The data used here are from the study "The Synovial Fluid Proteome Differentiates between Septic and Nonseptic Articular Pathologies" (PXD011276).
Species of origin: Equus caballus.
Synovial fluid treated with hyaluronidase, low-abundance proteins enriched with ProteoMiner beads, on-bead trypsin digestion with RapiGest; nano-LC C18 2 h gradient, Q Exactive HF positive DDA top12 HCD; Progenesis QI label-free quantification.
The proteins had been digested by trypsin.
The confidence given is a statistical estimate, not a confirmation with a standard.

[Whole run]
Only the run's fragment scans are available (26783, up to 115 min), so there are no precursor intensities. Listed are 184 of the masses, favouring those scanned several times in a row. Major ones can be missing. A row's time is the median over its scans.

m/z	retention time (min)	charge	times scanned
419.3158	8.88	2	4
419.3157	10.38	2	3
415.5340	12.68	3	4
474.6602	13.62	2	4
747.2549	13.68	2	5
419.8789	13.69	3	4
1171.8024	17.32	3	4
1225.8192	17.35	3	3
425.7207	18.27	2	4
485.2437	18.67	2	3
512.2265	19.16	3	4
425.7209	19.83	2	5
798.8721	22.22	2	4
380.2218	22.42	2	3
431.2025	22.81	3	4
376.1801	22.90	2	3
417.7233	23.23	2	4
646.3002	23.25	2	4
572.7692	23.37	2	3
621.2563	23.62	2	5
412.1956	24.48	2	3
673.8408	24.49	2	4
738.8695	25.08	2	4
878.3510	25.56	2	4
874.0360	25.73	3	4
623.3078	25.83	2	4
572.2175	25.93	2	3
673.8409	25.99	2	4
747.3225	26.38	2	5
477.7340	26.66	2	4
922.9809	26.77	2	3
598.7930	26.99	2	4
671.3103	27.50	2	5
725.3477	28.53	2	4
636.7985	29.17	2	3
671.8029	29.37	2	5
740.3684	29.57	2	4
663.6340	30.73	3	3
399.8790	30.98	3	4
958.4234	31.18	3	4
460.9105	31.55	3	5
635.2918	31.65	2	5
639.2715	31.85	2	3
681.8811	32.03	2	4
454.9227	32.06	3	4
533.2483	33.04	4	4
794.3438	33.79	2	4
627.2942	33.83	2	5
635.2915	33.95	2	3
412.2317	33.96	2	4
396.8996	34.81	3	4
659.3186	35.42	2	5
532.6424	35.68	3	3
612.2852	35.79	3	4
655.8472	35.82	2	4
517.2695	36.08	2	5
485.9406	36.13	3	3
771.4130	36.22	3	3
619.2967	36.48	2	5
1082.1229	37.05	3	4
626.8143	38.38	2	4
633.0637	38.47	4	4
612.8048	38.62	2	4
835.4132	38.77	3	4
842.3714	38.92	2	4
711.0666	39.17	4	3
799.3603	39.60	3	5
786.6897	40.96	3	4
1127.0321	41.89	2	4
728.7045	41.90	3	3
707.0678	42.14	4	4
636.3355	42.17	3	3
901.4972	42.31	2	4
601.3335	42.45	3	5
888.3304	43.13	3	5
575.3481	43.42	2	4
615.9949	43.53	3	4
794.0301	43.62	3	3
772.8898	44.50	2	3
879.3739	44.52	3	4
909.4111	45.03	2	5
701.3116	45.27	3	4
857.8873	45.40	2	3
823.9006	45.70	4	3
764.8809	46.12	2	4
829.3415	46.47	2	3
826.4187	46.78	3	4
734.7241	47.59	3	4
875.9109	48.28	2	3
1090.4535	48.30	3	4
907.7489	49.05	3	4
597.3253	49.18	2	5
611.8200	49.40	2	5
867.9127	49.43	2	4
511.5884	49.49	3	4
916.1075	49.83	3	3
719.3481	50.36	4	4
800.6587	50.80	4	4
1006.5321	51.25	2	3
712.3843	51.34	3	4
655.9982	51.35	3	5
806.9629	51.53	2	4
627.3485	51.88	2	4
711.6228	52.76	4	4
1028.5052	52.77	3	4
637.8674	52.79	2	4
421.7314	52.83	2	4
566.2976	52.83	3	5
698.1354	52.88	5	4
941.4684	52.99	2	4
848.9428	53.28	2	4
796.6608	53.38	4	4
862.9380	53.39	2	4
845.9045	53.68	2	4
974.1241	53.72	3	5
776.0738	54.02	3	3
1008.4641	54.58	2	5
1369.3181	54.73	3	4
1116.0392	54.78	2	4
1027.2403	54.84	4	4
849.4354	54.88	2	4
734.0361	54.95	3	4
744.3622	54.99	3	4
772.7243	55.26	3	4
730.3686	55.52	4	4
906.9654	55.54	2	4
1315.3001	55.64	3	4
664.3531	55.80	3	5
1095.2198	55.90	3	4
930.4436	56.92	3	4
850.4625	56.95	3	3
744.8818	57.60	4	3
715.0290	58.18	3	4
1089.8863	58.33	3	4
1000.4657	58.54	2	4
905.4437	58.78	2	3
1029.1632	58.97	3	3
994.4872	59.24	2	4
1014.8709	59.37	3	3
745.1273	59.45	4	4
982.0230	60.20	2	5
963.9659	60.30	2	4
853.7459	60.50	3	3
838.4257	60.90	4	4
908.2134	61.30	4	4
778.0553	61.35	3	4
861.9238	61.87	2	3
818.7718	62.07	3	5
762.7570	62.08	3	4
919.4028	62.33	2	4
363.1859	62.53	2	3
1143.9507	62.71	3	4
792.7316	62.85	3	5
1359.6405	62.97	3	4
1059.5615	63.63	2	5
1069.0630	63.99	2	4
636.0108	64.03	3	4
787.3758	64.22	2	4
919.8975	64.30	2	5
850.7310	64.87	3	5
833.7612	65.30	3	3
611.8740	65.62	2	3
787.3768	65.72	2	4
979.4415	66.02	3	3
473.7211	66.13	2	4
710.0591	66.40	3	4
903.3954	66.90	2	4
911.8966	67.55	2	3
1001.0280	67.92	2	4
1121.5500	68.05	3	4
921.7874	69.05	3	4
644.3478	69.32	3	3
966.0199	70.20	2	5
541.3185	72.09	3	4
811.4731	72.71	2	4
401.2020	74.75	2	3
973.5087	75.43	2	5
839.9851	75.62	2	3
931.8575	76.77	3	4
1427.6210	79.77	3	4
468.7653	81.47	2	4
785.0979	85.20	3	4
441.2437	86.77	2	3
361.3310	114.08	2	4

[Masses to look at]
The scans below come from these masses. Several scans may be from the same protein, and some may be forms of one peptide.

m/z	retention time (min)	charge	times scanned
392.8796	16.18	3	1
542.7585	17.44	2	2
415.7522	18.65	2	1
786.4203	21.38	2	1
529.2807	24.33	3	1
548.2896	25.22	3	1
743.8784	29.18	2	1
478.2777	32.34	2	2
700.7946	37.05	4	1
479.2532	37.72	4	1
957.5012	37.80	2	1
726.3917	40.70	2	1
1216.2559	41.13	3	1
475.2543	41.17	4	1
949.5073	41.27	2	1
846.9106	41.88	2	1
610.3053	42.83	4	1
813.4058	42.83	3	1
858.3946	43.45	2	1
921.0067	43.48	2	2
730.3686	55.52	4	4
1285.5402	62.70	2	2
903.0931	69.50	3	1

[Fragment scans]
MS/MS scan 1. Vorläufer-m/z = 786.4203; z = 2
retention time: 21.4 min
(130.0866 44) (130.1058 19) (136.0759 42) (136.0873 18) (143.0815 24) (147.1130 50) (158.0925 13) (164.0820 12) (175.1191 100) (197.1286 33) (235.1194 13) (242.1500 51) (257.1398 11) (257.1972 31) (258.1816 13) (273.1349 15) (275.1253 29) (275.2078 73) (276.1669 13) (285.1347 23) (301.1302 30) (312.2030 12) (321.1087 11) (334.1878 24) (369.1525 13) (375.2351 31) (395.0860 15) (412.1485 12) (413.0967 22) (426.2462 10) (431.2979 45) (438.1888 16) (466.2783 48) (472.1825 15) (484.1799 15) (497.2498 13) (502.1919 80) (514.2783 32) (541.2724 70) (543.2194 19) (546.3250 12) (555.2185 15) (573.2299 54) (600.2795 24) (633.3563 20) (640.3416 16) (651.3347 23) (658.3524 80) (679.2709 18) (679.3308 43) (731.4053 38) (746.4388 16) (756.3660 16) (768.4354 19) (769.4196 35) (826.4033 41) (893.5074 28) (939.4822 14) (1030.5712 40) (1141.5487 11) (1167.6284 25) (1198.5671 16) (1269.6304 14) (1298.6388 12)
Peak assignments:
mz,ion
147.1130,y(1)
275.2078,y(2)
431.2979,y(4)
546.3250,y(5)
633.3563,y(6)
746.4388,y(7)
893.5074,y(8)
1030.5712,y(9)
1167.6284,y(10)
143.0815,b(2)
242.1500,b(3)
679.3308,b(6)
826.4033,b(7)
939.4822,b(8)
1141.5487,b(10)
1198.5671,b(11)
130.0866,y(1)-NH3
257.1972,y(2)-H2O
258.1816,y(2)-NH3
651.3347,a(6)
438.1888,int YHH
136.0759,Y immonium
Interpretation: AAVYHHFISDGVKK (prob. 0.99)
Source protein: a variant or close relative of Complement C3 (C3, A0A9L0RG95)

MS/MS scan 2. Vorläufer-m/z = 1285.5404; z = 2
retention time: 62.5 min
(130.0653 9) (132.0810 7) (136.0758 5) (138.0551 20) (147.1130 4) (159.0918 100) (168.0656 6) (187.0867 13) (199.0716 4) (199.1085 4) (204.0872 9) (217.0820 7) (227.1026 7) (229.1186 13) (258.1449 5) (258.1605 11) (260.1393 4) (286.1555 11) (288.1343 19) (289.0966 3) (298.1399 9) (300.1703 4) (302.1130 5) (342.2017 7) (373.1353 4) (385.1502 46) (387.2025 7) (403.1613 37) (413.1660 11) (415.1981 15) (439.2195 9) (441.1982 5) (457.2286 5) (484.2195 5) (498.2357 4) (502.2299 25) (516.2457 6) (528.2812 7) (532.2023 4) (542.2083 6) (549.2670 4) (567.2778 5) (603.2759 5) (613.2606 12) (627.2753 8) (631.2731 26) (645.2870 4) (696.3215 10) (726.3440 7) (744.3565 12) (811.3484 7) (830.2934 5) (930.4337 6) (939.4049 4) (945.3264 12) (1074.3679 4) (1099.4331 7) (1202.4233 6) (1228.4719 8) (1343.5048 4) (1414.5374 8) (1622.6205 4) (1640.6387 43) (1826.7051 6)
Peak assignments:
mz,ion
147.1130,y(1)
439.2195,y(3)
567.2778,y(4)
696.3215,y(5)
811.3484,y(6)
939.4049,y(7)
1099.4331,y(8)
1228.4719,y(9)
1343.5048,y(10)
1414.5374,y(11)
1640.6387,y(13)
1826.7051,y(14)
217.0820,b(2)
403.1613,b(3)
502.2299,b(4)
631.2731,b(5)
744.3565,b(6)
930.4337,b(7)
258.1449,y(2)-H2O
549.2670,y(4)-H2O
1622.6205,y(13)-H2O
199.0716,b(2)-H2O
385.1502,b(3)-H2O
484.2195,b(4)-H2O
613.2606,b(5)-H2O
726.3440,b(6)-H2O
603.2759,a(5)
199.1085,int PE-CO
227.1026,int PE
229.1186,int VE
258.1605,int WV-CO
260.1393,int TW-CO
286.1555,int WV
288.1343,int TW
289.0966,int C(+57.02)Q
298.1399,int PEA
300.1703,int LW
342.2017,int VEL
373.1353,int QDE
387.2025,int TWV
413.1660,int PEAD
415.1981,int WVE
516.2457,int TWVE
528.2812,int WVEL
542.2083,int PEADE
136.0758,Y immonium
159.0918,W immonium
Interpretation: DTWVELWPEADEC(+57.02)QDEQYEK (prob. 0.99)
Source protein: a variant or close relative of Complement C3 (C3, A0A9L0RG95)

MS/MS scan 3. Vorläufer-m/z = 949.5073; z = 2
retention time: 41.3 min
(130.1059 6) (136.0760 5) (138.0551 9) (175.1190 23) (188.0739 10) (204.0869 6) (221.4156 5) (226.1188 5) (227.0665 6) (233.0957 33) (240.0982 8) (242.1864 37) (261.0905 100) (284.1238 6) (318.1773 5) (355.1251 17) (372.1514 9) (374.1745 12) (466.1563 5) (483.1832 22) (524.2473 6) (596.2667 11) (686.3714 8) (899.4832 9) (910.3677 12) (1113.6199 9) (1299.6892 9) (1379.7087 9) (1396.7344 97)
Peak assignments:
mz,ion
175.1190,y(1)
686.3714,y(5)
899.4832,y(7)
1113.6199,y(9)
1299.6892,y(11)
1396.7344,y(12)
261.0905,b(2)
374.1745,b(3)
1379.7087,y(12)-NH3
233.0957,a(2)
242.1864,int LK
284.1238,int PGE
Interpretation: MELKPGETLNVNFHLR (prob. 0.90)
Source protein: a variant or close relative of Complement C3 (C3, A0A9L0RG95)

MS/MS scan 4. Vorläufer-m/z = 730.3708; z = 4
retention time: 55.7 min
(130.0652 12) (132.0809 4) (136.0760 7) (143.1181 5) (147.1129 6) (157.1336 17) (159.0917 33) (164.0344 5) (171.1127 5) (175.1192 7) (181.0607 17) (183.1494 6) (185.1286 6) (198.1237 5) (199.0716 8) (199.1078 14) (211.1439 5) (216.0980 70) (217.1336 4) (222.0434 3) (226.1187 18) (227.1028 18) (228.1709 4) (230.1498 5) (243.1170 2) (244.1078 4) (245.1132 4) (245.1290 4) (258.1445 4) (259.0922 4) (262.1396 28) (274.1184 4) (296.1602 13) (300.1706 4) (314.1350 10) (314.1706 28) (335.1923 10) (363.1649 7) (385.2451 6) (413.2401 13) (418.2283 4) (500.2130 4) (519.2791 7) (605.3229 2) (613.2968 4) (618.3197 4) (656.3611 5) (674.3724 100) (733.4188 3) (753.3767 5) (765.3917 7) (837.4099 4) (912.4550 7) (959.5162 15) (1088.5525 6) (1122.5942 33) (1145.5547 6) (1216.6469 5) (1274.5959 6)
Peak assignments:
mz,ion
147.1129,y(1)
335.1923,y(3)
605.3229,y(6)
733.4188,y(7)
959.5162,y(9)
1088.5525,y(10)
1216.6469,y(11)
216.0980,b(2)
363.1649,b(3)
230.1498,y(2)-H2O
159.0917,y(3)-H2O²⁺
656.3611,y(12)-H2O²⁺
199.0716,b(2)-NH3
314.1350,int PES
500.2130,int PESW
613.2968,int PESWL
Interpretation: SQFPESWLWGIEELKEPEKNGVSTK (prob. 0.90)
Source protein: a variant or close relative of Complement C3 (C3, A0A9L0RG95)

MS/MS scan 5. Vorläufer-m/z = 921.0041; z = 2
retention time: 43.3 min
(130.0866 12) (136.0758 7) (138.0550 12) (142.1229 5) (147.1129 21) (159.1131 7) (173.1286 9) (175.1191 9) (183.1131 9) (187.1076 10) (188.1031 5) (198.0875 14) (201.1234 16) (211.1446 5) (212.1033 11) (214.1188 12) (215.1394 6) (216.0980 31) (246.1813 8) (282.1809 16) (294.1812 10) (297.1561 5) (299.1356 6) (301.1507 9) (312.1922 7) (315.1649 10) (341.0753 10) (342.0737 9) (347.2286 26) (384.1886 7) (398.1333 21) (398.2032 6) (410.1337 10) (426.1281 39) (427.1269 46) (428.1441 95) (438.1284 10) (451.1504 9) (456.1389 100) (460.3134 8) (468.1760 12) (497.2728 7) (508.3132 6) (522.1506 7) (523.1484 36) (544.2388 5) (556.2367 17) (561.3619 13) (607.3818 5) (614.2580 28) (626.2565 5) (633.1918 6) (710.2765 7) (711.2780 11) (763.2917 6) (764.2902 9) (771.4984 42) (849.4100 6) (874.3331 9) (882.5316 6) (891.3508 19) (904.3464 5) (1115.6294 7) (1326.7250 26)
Peak assignments:
mz,ion
147.1129,y(1)
246.1813,y(2)
347.2286,y(3)
460.3134,y(4)
561.3619,y(5)
771.4984,y(7)
1115.6294,y(10)
1326.7250,y(12)
201.1234,b(2)
130.0866,y(1)-NH3
882.5316,y(8)-NH3
183.1131,b(2)-H2O
282.1809,b(3)-H2O
497.2728,b(5)-H2O
173.1286,a(2)
294.1812,int PLT-H2O
297.1561,int VNT-H2O
299.1356,int PNS
301.1507,int SVN
312.1922,int PLT
315.1649,int VNT
556.2367,int PNSQ(+0.98)Q
Interpretation: LSVNTPNSQ(+0.98)QPLTITVK (prob. 0.50); else LSVNTPNSQQ(+0.98)PLTITVK (prob. 0.40); else LSVNTPN(+0.98)SQQPLTITVK (prob. 0.05)
The peaks do not settle the modification site.
Source protein: a variant or close relative of Complement C3 (C3, A0A9L0RG95)

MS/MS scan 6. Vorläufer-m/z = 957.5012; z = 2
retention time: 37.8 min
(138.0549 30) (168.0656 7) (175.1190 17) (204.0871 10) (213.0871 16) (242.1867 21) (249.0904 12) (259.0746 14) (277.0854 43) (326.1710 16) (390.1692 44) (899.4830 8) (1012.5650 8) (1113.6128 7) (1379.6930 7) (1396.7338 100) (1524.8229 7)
Relative to scan 3, this peptide measures about 15.99 Da heavier. Recurring here: that scan's y(1), y(7), y(9) and y(12). Shifted by that mass: that scan's b(2) to 277.0854, b(3) to 390.1692.
Peak assignments:
mz,ion
175.1190,y(1)
899.4830,y(7)
1012.5650,y(8)
1113.6128,y(9)
1396.7338,y(12)
1524.8229,y(13)
277.0854,b(2)
390.1692,b(3)
1379.6930,y(12)-NH3
213.0871,b(2)-CH4SO
259.0746,b(2)-H2O
326.1710,b(3)-CH4SO
249.0904,a(2)
242.1867,int LK
Interpretation: M(+15.99)ELKPGETLNVNFHLR (prob. 0.90)
Source protein: a variant or close relative of Complement C3 (C3, A0A9L0RG95)

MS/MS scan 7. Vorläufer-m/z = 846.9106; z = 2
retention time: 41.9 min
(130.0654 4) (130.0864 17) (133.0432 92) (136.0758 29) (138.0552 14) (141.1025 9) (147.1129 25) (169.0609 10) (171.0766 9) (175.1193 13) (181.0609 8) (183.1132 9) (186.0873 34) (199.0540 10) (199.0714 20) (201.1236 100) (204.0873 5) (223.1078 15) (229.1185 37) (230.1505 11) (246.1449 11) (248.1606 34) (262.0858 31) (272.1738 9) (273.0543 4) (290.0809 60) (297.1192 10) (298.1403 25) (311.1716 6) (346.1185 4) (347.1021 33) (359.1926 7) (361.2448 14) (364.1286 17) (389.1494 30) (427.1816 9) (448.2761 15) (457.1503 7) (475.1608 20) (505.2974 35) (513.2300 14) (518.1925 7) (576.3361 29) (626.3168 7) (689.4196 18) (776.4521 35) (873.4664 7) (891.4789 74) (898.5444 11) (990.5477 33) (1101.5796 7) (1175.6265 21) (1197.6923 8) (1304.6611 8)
Peak assignments:
mz,ion
147.1129,y(1)
248.1606,y(2)
361.2448,y(3)
448.2761,y(4)
505.2974,y(5)
576.3361,y(6)
689.4196,y(7)
776.4521,y(8)
891.4789,y(9)
990.5477,y(10)
1175.6265,y(12)
1304.6611,y(13)
229.1185,b(2)
389.1494,b(3)
518.1925,b(4)
130.0864,y(1)-NH3
230.1505,y(2)-H2O
873.4664,y(9)-H2O
1101.5796,y(11)-NH3
201.1236,a(2)
186.0873,int GQ
262.0858,int C(+57.02)E-CO
290.0809,int C(+57.02)E
347.1021,int C(+57.02)EG
359.1926,int GSIT
475.1608,int C(+57.02)EGQ
133.0432,C(cam) immonium
Interpretation: DIC(+57.02)EGQVN(+0.98)SLAGSITK (prob. 0.99)
Source protein: a variant or close relative of Complement C3 (C3, A0A9L0RG95)

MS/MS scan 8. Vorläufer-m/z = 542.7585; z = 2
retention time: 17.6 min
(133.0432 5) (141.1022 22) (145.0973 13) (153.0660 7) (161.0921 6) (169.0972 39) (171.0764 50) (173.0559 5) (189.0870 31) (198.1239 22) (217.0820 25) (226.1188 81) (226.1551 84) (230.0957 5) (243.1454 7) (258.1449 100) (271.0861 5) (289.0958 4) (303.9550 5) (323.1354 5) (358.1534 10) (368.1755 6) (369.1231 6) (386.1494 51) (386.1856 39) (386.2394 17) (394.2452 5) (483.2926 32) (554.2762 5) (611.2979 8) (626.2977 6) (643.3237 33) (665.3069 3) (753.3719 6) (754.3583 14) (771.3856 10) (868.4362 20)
Peak assignments:
mz,ion
161.0921,y(2)
258.1449,y(3)
386.2394,y(4)
483.2926,y(5)
643.3237,y(6)
771.3856,y(7)
868.4362,y(8)
217.0820,b(2)
626.2977,y(6)-NH3
754.3583,y(7)-NH3
189.0870,a(2)
386.1494,int PQC(+57.02)
386.1856,int C(+57.02)PK
394.2452,int PKPA
611.2979,int PQC(+57.02)PK
133.0432,C(cam) immonium
Interpretation: TDPQC(+57.02)PKPAA (prob. 0.99)
Source protein: a variant or close relative of Complement C3 (C3, A0A9L0RG95)

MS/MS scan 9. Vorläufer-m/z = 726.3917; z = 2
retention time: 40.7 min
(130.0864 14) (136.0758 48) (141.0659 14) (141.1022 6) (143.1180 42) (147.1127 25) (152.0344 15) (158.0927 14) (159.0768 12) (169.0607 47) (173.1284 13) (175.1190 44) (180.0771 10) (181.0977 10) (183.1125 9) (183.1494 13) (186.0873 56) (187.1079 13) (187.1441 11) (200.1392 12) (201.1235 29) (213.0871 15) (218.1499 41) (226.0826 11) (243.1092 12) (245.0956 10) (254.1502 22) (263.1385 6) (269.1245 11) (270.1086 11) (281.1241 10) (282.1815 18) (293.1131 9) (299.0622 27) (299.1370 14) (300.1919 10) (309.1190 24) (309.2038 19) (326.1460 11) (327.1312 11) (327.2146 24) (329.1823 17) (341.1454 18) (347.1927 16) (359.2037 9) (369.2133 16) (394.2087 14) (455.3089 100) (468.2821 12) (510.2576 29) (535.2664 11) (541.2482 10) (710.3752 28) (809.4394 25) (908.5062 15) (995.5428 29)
Peak assignments:
mz,ion
147.1127,y(1)
218.1499,y(2)
347.1927,y(3)
510.2576,y(4)
710.3752,y(6)
809.4394,y(7)
908.5062,y(8)
995.5428,y(9)
186.0873,b(2)
243.1092,b(3)
130.0864,y(1)-NH3
200.1392,y(2)-H2O
201.1235,y(2)-NH3
329.1823,y(3)-H2O
169.0607,b(2)-NH3
226.0826,b(3)-NH3
326.1460,b(4)-H2O
327.1312,b(4)-NH3
158.0927,a(2)
141.0659,int GT-H2O
159.0768,int GT
187.1079,int SV
263.1385,int VY
282.1815,int LSV-H2O
293.1131,int YQ(+0.98)
300.1919,int LSV
136.0758,Y immonium
Interpretation: GQGTLSVVTVYQ(+0.98)AK (prob. 0.99)
Source protein: a variant or close relative of Complement C3 (C3, A0A9L0RG95)

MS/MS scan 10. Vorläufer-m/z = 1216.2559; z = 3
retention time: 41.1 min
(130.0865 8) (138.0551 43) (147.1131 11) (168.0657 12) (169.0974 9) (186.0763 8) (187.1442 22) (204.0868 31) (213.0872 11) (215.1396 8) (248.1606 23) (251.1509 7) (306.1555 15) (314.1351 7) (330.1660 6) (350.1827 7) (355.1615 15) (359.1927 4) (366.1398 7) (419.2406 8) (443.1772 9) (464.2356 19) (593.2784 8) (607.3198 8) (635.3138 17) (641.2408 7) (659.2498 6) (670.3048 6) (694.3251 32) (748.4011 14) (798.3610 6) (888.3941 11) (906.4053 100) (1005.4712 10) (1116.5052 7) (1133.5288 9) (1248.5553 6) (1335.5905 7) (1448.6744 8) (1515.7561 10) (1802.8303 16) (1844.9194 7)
Peak assignments:
mz,ion
147.1131,y(1)
248.1606,y(2)
464.2356,y(4)
593.2784,y(5)
694.3251,y(6)
906.4053,y(8)
1005.4712,y(9)
1133.5288,y(10)
1248.5553,y(11)
1335.5905,y(12)
1448.6744,y(13)
1802.8303,y(17)
215.1396,b(2)
330.1660,b(3)
635.3138,b(6)
748.4011,b(7)
1844.9194,b(17)
130.0865,y(1)-NH3
359.1927,y(3)-H2O
888.3941,y(8)-H2O
1116.5052,y(10)-NH3
187.1442,a(2)
607.3198,a(6)
169.0974,int PA
213.0872,int DP
251.1509,int HL
306.1555,int PAH
314.1351,int PDT
355.1615,int PAAD
419.2406,int PAHL
443.1772,int PDTE
659.2498,int PDTESE
Interpretation: TLDPAHLGQNGVQREEVPAADLSDQVPDTESETK (prob. 0.90)
Source protein: a variant or close relative of Complement C3 (C3, A0A9L0RG95)

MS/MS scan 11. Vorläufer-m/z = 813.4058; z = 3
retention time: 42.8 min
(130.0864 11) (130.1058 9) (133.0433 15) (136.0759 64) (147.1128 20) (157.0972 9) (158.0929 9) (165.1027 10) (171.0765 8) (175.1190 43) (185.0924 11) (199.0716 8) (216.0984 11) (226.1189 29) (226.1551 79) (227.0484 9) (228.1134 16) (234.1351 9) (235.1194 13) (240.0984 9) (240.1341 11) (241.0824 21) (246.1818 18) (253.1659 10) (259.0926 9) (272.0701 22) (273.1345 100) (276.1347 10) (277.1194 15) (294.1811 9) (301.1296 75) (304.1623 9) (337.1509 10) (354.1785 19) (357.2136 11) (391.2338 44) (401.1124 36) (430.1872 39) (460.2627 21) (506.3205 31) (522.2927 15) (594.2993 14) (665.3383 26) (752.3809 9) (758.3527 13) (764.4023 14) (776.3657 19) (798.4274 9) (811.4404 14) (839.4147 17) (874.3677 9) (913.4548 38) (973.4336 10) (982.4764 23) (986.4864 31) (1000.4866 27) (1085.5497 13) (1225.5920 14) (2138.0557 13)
Peak assignments:
mz,ion
147.1128,y(1)
246.1818,y(2)
522.2927,y(4)
752.3809,y(6)
839.4147,y(7)
986.4864,y(8)
1085.5497,y(9)
506.3205,b(4)
798.4274,b(6)
913.4548,b(7)
1000.4866,b(8)
1225.5920,b(10)
130.0864,y(1)-NH3
357.2136,y(3)-H2O
253.1659,b(2)-NH3
982.4764,b(8)-H2O
354.1785,int PQQ
136.0759,Y immonium
Interpretation: IRVHYEDSPQQVFSTEFEVK (prob. 0.99)
Source protein: a variant or close relative of Complement C3 (C3, A0A9L0RG95)

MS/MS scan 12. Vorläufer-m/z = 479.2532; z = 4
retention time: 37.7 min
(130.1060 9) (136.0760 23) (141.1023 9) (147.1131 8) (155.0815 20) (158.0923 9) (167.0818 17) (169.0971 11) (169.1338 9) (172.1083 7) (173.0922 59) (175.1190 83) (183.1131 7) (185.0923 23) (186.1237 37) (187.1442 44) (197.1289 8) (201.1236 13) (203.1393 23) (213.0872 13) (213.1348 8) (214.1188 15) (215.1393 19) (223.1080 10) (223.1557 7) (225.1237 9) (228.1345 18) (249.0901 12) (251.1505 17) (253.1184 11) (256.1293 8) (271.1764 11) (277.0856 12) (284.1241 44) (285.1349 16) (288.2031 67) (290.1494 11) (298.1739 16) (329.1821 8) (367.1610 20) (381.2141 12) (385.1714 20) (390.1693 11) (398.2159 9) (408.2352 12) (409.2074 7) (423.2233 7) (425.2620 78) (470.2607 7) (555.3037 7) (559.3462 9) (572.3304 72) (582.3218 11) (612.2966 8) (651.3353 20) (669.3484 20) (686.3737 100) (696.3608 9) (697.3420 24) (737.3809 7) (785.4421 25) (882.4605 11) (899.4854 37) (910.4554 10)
The same neutral mass as scan 6, in a different charge state and at about the same time. The peaks in common include scan 6's b(2), b(3), y(1) and y(7).
Peak assignments:
mz,ion
175.1190,y(1)
288.2031,y(2)
425.2620,y(3)
213.1348,y(3)²⁺
572.3304,y(4)
686.3737,y(5)
785.4421,y(6)
899.4854,y(7)
277.0856,b(2)
390.1693,b(3)
158.0923,y(1)-NH3
271.1764,y(2)-NH3
408.2352,y(3)-NH3
555.3037,y(4)-NH3
669.3484,y(5)-NH3
882.4605,y(7)-NH3
213.0872,b(2)-CH4SO
737.3809,b(7)-CH4SO
249.0901,a(2)
155.0815,int PG
186.1237,int NV-CO
187.1442,int TL-CO
197.1289,int TL-H2O
214.1188,int NV
215.1393,int TL
223.1557,int HL-CO
228.1345,int LN
251.1505,int HL
284.1241,int PGE
285.1349,int FH
329.1821,int TLN
385.1714,int PGET
398.2159,int FHL
612.2966,int PGETLN
Interpretation: M(+15.99)ELKPGETLNVNFHLR (prob. 0.99)
Source protein: a variant or close relative of Complement C3 (C3, A0A9L0RG95)

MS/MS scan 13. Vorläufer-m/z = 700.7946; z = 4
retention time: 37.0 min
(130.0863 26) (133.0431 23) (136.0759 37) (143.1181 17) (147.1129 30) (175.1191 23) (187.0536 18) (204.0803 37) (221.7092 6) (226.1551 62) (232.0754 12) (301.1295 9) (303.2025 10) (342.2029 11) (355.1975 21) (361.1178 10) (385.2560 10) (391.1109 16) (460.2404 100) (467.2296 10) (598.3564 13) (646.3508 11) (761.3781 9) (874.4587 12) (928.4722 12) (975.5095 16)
Peak assignments:
mz,ion
147.1129,y(1)
646.3508,y(5)
761.3781,y(6)
874.4587,y(7)
975.5095,y(8)
232.0754,b(2)
361.1178,b(3)
130.0863,y(1)-NH3
133.0431,a(1)
204.0803,a(2)
Interpretation: C(+57.02)AEESC(+57.02)FM(+15.99)HQADDEVTLDDRLDK (prob. 0.90)
Source protein: a variant or close relative of Complement C3 (C3, A0A9L0RG95)

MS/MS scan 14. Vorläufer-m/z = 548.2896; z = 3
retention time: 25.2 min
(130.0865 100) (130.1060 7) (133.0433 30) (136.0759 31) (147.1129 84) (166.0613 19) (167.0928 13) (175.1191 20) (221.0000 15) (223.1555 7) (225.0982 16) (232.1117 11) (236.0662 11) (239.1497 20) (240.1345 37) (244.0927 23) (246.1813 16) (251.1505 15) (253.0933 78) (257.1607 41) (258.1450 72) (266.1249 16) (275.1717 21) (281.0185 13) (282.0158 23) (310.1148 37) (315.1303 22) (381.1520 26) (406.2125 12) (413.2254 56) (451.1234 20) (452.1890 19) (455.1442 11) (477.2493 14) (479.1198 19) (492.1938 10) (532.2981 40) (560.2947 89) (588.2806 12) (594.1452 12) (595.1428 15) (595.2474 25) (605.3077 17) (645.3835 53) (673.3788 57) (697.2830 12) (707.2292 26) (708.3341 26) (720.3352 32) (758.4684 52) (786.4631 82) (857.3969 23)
Peak assignments:
mz,ion
147.1129,y(1)
246.1813,y(2)
406.2125,y(3)
477.2493,y(4)
605.3077,y(5)
720.3352,y(6)
857.3969,y(7)
413.2254,b(3)
560.2947,b(4)
673.3788,b(5)
786.4631,b(6)
130.0865,y(1)-NH3
588.2806,y(5)-NH3
532.2981,a(4)
645.3835,a(5)
758.4684,a(6)
315.1303,int DQA
381.1520,int HDQ
452.1890,int HDQA
133.0433,C(cam) immonium
Interpretation: (+57.02)-RAQFILHDQAC(+57.02)VK (prob. 0.70); else other (prob. 0.30)
Source protein: a variant or close relative of Complement C3 (C3, A0A9L0RG95), if the peptide is right

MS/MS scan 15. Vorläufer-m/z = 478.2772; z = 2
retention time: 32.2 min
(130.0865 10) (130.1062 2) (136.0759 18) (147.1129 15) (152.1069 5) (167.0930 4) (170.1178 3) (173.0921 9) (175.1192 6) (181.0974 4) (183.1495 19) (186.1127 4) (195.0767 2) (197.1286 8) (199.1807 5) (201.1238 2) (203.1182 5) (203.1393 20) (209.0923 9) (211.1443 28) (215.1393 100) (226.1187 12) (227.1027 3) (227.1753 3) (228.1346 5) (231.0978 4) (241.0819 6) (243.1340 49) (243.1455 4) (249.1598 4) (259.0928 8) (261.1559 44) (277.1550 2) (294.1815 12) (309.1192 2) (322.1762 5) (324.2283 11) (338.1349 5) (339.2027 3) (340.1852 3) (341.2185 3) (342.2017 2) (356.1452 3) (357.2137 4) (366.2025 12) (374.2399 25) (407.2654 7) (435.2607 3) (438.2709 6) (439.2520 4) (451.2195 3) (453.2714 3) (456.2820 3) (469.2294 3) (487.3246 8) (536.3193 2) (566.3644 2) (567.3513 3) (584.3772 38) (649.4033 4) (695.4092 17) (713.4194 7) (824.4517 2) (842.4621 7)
Peak assignments:
mz,ion
147.1129,y(1)
261.1559,y(2)
374.2399,y(3)
487.3246,y(4)
584.3772,y(5)
713.4194,y(6)
357.2137,y(6)²⁺
842.4621,y(7)
243.1340,b(2)
469.2294,b(4)
130.0865,y(1)-NH3
243.1455,y(2)-H2O
567.3513,y(5)-NH3
824.4517,y(7)-H2O
451.2195,b(4)-H2O
215.1393,a(2)
183.1495,int PL-CO
199.1807,int LL-CO
209.0923,int EP-H2O
211.1443,int PL
227.1027,int EP
227.1753,int LL
228.1346,int LN
231.0978,int EE-CO
241.0819,int EE-H2O
259.0928,int EE
322.1762,int EPL-H2O
324.2283,int PLL
338.1349,int EEP-H2O
340.1852,int EPL
341.2185,int LLN
356.1452,int EEP
438.2709,int PLLN
453.2714,int EPLL
Interpretation: LEEPLLNK (prob. 0.99)
Source protein: a variant or close relative of Complement C3 (C3, A0A9L0RG95)

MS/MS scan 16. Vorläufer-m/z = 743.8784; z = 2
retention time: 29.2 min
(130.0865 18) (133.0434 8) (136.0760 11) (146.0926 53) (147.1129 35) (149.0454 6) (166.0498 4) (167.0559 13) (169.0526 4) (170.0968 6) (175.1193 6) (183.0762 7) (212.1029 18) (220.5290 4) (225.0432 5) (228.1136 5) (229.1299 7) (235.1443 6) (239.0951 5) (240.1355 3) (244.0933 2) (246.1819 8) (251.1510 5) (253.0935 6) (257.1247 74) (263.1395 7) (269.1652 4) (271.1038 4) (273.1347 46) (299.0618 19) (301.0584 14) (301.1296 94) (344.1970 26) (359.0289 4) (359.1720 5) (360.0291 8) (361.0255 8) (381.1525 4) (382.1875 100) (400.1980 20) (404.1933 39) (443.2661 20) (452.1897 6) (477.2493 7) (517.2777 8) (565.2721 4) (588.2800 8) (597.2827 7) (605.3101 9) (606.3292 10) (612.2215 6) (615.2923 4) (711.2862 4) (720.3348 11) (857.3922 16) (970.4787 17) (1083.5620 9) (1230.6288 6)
Peak assignments:
mz,ion
147.1129,y(1)
246.1819,y(2)
477.2493,y(4)
605.3101,y(5)
720.3348,y(6)
857.3922,y(7)
970.4787,y(8)
1083.5620,y(9)
1230.6288,y(10)
257.1247,b(2)
404.1933,b(3)
517.2777,b(4)
130.0865,y(1)-NH3
588.2800,y(5)-NH3
229.1299,a(2)
381.1525,int HDQ
452.1897,int HDQA
133.0434,C(cam) immonium
Interpretation: (+57.02)-AQFILHDQAC(+57.02)VK (prob. 0.75); else other (prob. 0.25)
Source protein: a variant or close relative of Complement C3 (C3, A0A9L0RG95), if the peptide is right

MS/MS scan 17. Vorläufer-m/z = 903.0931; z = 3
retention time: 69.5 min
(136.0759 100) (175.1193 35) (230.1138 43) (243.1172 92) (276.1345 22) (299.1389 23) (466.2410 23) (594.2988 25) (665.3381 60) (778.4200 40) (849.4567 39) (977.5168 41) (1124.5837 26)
Peak assignments:
mz,ion
175.1193,y(1)
466.2410,y(3)
594.2988,y(4)
665.3381,y(5)
778.4200,y(6)
849.4567,y(7)
977.5168,y(8)
1124.5837,y(9)
299.1389,a(2)
230.1138,int TQ
276.1345,int FQ
136.0759,Y immonium
Interpretation: YYGGGYGSTQATFMVFQALAQYQR (prob. 0.90)
Source protein: a variant or close relative of Complement C3 (C3, A0A9L0RG95)

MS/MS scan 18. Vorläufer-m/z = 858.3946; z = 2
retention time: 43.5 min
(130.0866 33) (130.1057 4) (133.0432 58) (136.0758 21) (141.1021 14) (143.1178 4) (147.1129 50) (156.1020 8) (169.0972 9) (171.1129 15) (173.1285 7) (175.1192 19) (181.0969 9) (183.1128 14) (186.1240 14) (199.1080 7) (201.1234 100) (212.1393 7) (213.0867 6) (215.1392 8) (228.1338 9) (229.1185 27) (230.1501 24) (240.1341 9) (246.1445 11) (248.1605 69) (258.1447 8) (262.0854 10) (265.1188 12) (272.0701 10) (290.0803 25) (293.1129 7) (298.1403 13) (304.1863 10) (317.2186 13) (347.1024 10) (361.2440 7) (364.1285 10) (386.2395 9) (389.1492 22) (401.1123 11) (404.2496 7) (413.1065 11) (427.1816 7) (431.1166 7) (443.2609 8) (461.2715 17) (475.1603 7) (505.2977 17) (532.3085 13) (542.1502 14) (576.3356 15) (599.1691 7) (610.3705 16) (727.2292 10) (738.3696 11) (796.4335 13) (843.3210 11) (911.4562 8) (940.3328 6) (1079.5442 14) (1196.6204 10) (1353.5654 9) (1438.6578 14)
Against scan 7, the neutral mass is about 22.97 Da heavier. The peaks in common include that scan's b(2), b(3), y(1), y(2), y(3), y(5) and y(6).
Peak assignments:
mz,ion
147.1129,y(1)
248.1605,y(2)
361.2440,y(3)
505.2977,y(5)
576.3356,y(6)
229.1185,b(2)
389.1492,b(3)
542.1502,b(4)
599.1691,b(5)
727.2292,b(6)
940.3328,b(8)
130.0866,y(1)-NH3
230.1501,y(2)-H2O
201.1234,a(2)
215.1392,int IT
228.1338,int QV
240.1341,int GSI-H2O
258.1447,int GSI
133.0432,C(cam) immonium
Interpretation: DIC(+57.02)EGQVNSLAGSITK, carrying an aluminium ion in place of three protons (+23.958 Da) at an undetermined site (prob. 0.90)
Source protein: a variant or close relative of Complement C3 (C3, A0A9L0RG95)

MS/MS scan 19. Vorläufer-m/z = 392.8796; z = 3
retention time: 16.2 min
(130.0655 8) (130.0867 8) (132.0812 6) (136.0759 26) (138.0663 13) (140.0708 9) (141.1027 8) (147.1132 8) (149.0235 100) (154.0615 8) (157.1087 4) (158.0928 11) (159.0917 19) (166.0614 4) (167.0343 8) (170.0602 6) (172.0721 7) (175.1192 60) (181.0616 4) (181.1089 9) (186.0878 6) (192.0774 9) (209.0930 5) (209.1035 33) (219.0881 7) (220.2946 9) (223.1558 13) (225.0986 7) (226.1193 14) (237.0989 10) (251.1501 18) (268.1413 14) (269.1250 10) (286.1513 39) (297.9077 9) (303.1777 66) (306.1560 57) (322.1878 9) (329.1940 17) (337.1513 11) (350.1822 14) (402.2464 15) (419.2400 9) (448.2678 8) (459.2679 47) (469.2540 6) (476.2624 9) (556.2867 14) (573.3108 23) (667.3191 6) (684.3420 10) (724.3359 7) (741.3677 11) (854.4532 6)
Peak assignments:
mz,ion
175.1192,y(1)
303.1777,y(2)
402.2464,y(3)
459.2679,y(4)
573.3108,y(5)
306.1560,b(3)
419.2400,b(4)
476.2624,b(5)
157.1087,y(1)-H2O
158.0928,y(1)-NH3
286.1513,y(2)-NH3
556.2867,y(5)-NH3
684.3420,y(6)-NH3
741.3677,y(7)-NH3
854.4532,y(8)-NH3
141.1027,a(2)
448.2678,a(5)
172.0721,int NG
181.1089,int AH-CO
186.0878,int GQ
209.1035,int AH
223.1558,int HL-CO
251.1501,int HL
322.1878,int AHL
Interpretation: PAHLGQNGVQR (prob. 0.99)
Source protein: a variant or close relative of Complement C3 (C3, A0A9L0RG95)

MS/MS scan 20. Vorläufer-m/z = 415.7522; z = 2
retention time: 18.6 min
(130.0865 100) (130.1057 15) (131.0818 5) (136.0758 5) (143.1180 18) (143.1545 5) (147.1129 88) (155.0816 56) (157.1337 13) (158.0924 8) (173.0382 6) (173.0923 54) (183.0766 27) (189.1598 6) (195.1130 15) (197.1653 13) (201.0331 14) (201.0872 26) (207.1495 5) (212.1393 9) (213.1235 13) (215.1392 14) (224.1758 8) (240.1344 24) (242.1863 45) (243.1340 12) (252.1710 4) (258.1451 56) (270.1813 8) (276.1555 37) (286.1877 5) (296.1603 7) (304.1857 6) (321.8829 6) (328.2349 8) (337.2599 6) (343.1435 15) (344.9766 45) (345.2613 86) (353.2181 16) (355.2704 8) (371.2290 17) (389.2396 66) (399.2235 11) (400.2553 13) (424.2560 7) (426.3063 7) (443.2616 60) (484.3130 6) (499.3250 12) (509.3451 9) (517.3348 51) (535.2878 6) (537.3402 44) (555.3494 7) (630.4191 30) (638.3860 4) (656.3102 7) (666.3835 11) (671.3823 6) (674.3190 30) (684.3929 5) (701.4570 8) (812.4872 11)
Peak assignments:
mz,ion
147.1129,y(1)
276.1555,y(2)
389.2396,y(3)
517.3348,y(4)
630.4191,y(5)
701.4570,y(6)
201.0872,b(2)
555.3494,b(5)
684.3929,b(6)
130.0865,y(1)-NH3
258.1451,y(2)-H2O
371.2290,y(3)-H2O
499.3250,y(4)-H2O
183.0766,b(2)-H2O
296.1603,b(3)-H2O
424.2560,b(4)-H2O
213.1235,b(4)-NH3²⁺
537.3402,b(5)-H2O
666.3835,b(6)-H2O
173.0923,a(2)
215.1392,int LE-CO
242.1863,int LK
243.1340,int LE
355.2704,int LKL
426.3063,int ALKL
484.3130,int LKLE
Interpretation: EALKLEK (prob. 0.99)
Source protein: a variant or close relative of Complement C3 (C3, A0A9L0RG95)

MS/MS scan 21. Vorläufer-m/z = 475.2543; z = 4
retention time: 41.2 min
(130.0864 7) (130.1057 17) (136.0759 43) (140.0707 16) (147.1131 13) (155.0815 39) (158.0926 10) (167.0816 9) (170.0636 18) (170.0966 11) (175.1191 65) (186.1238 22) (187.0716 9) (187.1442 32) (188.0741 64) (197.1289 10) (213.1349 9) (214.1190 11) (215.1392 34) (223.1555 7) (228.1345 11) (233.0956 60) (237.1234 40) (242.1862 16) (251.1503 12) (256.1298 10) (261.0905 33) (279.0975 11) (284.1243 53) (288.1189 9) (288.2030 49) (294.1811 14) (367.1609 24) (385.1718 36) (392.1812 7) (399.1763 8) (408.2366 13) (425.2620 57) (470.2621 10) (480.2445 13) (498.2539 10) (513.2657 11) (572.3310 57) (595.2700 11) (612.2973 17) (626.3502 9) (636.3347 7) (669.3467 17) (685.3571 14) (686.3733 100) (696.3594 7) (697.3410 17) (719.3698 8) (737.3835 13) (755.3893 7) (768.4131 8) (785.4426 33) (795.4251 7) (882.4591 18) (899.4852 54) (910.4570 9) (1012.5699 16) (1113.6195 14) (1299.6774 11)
Same neutral mass as scan 3, at another charge and at about the same time. Recurring here: scan 3's b(2), y(1), y(5), y(7), y(9) and y(11).
Peak assignments:
mz,ion
175.1191,y(1)
288.2030,y(2)
425.2620,y(3)
213.1349,y(3)²⁺
572.3310,y(4)
686.3733,y(5)
785.4426,y(6)
899.4852,y(7)
1012.5699,y(8)
1113.6195,y(9)
1299.6774,y(11)
261.0905,b(2)
158.0926,y(1)-NH3
408.2366,y(3)-NH3
669.3467,y(5)-NH3
768.4131,y(6)-NH3
882.4591,y(7)-NH3
233.0956,a(2)
155.0815,int PG
186.1238,int NV-CO
187.0716,int GE
187.1442,int TL-CO
197.1289,int TL-H2O
214.1190,int NV
215.1392,int TL
223.1555,int HL-CO
228.1345,int LN
242.1862,int LK
251.1503,int HL
284.1243,int PGE
288.1189,int GET
385.1718,int PGET
399.1763,int NFH
498.2539,int PGETL
612.2973,int PGETLN
Interpretation: MELKPGETLNVNFHLR (prob. 0.99)
Source protein: a variant or close relative of Complement C3 (C3, A0A9L0RG95)

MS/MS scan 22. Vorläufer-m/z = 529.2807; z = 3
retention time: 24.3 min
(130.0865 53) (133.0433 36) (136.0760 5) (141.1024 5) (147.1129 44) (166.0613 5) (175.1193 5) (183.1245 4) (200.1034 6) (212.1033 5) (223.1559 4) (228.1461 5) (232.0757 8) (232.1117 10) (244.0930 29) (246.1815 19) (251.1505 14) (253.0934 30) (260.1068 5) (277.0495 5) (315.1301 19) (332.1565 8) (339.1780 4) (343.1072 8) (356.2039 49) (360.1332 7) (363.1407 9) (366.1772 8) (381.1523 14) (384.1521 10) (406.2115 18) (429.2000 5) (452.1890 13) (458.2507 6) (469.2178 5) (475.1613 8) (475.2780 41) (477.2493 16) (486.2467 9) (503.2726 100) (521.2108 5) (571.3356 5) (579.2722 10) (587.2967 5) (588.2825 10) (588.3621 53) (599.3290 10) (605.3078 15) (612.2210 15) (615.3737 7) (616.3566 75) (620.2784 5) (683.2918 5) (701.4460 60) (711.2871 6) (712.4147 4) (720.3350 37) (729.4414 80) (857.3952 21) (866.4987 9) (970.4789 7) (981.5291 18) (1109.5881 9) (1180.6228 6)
Peak assignments:
mz,ion
147.1129,y(1)
246.1815,y(2)
406.2115,y(3)
477.2493,y(4)
605.3078,y(5)
720.3350,y(6)
857.3952,y(7)
429.2000,y(7)²⁺
970.4789,y(8)
228.1461,b(2)
356.2039,b(3)
503.2726,b(4)
616.3566,b(5)
729.4414,b(6)
866.4987,b(7)
981.5291,b(8)
1109.5881,b(9)
1180.6228,b(10)
130.0865,y(1)-NH3
588.2825,y(5)-NH3
339.1780,b(3)-NH3
486.2467,b(4)-NH3
599.3290,b(5)-NH3
712.4147,b(6)-NH3
475.2780,a(4)
588.3621,a(5)
701.4460,a(6)
200.1034,int AQ
223.1559,int LH-CO
232.0757,int AC(+57.02)
232.1117,int C(+57.02)V-CO
244.0930,int DQ
251.1505,int LH
253.0934,int HD
260.1068,int C(+57.02)V
315.1301,int DQA
360.1332,int QAC(+57.02)
366.1772,int LHD
381.1523,int HDQ
452.1890,int HDQA
475.1613,int DQAC(+57.02)
133.0433,C(cam) immonium
Interpretation: RAQFILHDQAC(+57.02)VK (prob. 0.99)
Source protein: a variant or close relative of Complement C3 (C3, A0A9L0RG95)

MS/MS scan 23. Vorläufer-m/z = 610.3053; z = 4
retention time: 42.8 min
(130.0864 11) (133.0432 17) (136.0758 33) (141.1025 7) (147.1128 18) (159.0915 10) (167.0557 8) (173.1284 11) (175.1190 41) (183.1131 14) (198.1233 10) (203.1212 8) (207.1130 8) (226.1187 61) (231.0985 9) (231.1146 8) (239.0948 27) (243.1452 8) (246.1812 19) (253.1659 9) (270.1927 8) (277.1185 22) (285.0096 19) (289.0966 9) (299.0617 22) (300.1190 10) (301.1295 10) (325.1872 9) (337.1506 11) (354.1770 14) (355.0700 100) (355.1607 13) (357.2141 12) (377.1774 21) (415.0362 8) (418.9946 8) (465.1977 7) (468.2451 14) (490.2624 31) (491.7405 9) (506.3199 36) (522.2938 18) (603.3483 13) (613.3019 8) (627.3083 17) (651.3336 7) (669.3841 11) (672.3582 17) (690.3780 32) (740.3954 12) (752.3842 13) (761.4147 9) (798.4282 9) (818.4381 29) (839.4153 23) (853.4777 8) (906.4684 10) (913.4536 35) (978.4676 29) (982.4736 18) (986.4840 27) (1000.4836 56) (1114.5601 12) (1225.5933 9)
Same neutral mass as scan 11, in a different charge state and at about the same time. Recurring here: scan 11's b(8), b(10), y(1), y(2), y(4), y(6), y(7) and y(8).
Peak assignments:
mz,ion
147.1128,y(1)
246.1812,y(2)
522.2938,y(4)
651.3336,y(5)
752.3842,y(6)
839.4153,y(7)
986.4840,y(8)
270.1927,b(2)
506.3199,b(4)
669.3841,b(5)
798.4282,b(6)
913.4536,b(7)
1000.4836,b(8)
1225.5933,b(10)
613.3019,b(10)²⁺
130.0864,y(1)-NH3
357.2141,y(3)-H2O
253.1659,b(2)-NH3
982.4736,b(8)-H2O
491.7405,b(8)-H2O²⁺
300.1190,int DSP
354.1770,int PQQ
465.1977,int FSTE
136.0758,Y immonium
Interpretation: IRVHYEDSPQQVFSTEFEVK (prob. 0.99)
Source protein: a variant or close relative of Complement C3 (C3, A0A9L0RG95)

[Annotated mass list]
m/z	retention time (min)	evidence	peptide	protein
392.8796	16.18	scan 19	PAHLGQNGVQR	a variant or close relative of Complement C3 (A0A9L0RG95)
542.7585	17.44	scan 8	TDPQC(+57.02)PKPAA	a variant or close relative of Complement C3 (A0A9L0RG95)
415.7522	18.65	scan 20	EALKLEK	a variant or close relative of Complement C3 (A0A9L0RG95)
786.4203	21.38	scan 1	AAVYHHFISDGVKK	a variant or close relative of Complement C3 (A0A9L0RG95)
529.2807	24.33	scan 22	RAQFILHDQAC(+57.02)VK	a variant or close relative of Complement C3 (A0A9L0RG95)
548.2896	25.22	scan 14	(+57.02)-RAQFILHDQAC(+57.02)VK (uncertain)	a variant or close relative of Complement C3 (A0A9L0RG95), if the peptide is right
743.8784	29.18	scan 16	(+57.02)-AQFILHDQAC(+57.02)VK (uncertain)	a variant or close relative of Complement C3 (A0A9L0RG95), if the peptide is right
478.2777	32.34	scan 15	LEEPLLNK	a variant or close relative of Complement C3 (A0A9L0RG95)
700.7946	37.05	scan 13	C(+57.02)AEESC(+57.02)FM(+15.99)HQADDEVTLDDRLDK	a variant or close relative of Complement C3 (A0A9L0RG95)
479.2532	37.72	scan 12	M(+15.99)ELKPGETLNVNFHLR	a variant or close relative of Complement C3 (A0A9L0RG95)
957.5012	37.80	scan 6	M(+15.99)ELKPGETLNVNFHLR	a variant or close relative of Complement C3 (A0A9L0RG95)
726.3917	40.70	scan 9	GQGTLSVVTVYQ(+0.98)AK	a variant or close relative of Complement C3 (A0A9L0RG95)
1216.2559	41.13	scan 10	TLDPAHLGQNGVQREEVPAADLSDQVPDTESETK	a variant or close relative of Complement C3 (A0A9L0RG95)
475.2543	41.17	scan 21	MELKPGETLNVNFHLR	a variant or close relative of Complement C3 (A0A9L0RG95)
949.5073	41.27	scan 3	MELKPGETLNVNFHLR	a variant or close relative of Complement C3 (A0A9L0RG95)
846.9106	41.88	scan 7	DIC(+57.02)EGQVN(+0.98)SLAGSITK	a variant or close relative of Complement C3 (A0A9L0RG95)
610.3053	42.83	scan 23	IRVHYEDSPQQVFSTEFEVK	a variant or close relative of Complement C3 (A0A9L0RG95)
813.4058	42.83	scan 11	IRVHYEDSPQQVFSTEFEVK	a variant or close relative of Complement C3 (A0A9L0RG95)
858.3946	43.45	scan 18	DIC(+57.02)EGQVNSLAGSITK with an aluminium ion in place of three protons (+23.958 Da) (unlocalised)	a variant or close relative of Complement C3 (A0A9L0RG95)
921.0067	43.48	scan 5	LSVNTPNSQ(+0.98)QPLTITVK (site uncertain)	a variant or close relative of Complement C3 (A0A9L0RG95)
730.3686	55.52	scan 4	SQFPESWLWGIEELKEPEKNGVSTK	a variant or close relative of Complement C3 (A0A9L0RG95)
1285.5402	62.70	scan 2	DTWVELWPEADEC(+57.02)QDEQYEK	a variant or close relative of Complement C3 (A0A9L0RG95)
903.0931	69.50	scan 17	YYGGGYGSTQATFMVFQALAQYQR	a variant or close relative of Complement C3 (A0A9L0RG95)

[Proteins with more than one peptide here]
- Scans 1, 2, 3, 4, 5, 6, 7, 8, 9, 10, 11, 12, 13, 15, 17, 18, 19, 20, 21, 22 and 23: 16 peptides of Complement C3 (C3, A0A9L0RG95) or of its close relatives. Scans 14 and 16 may belong here too.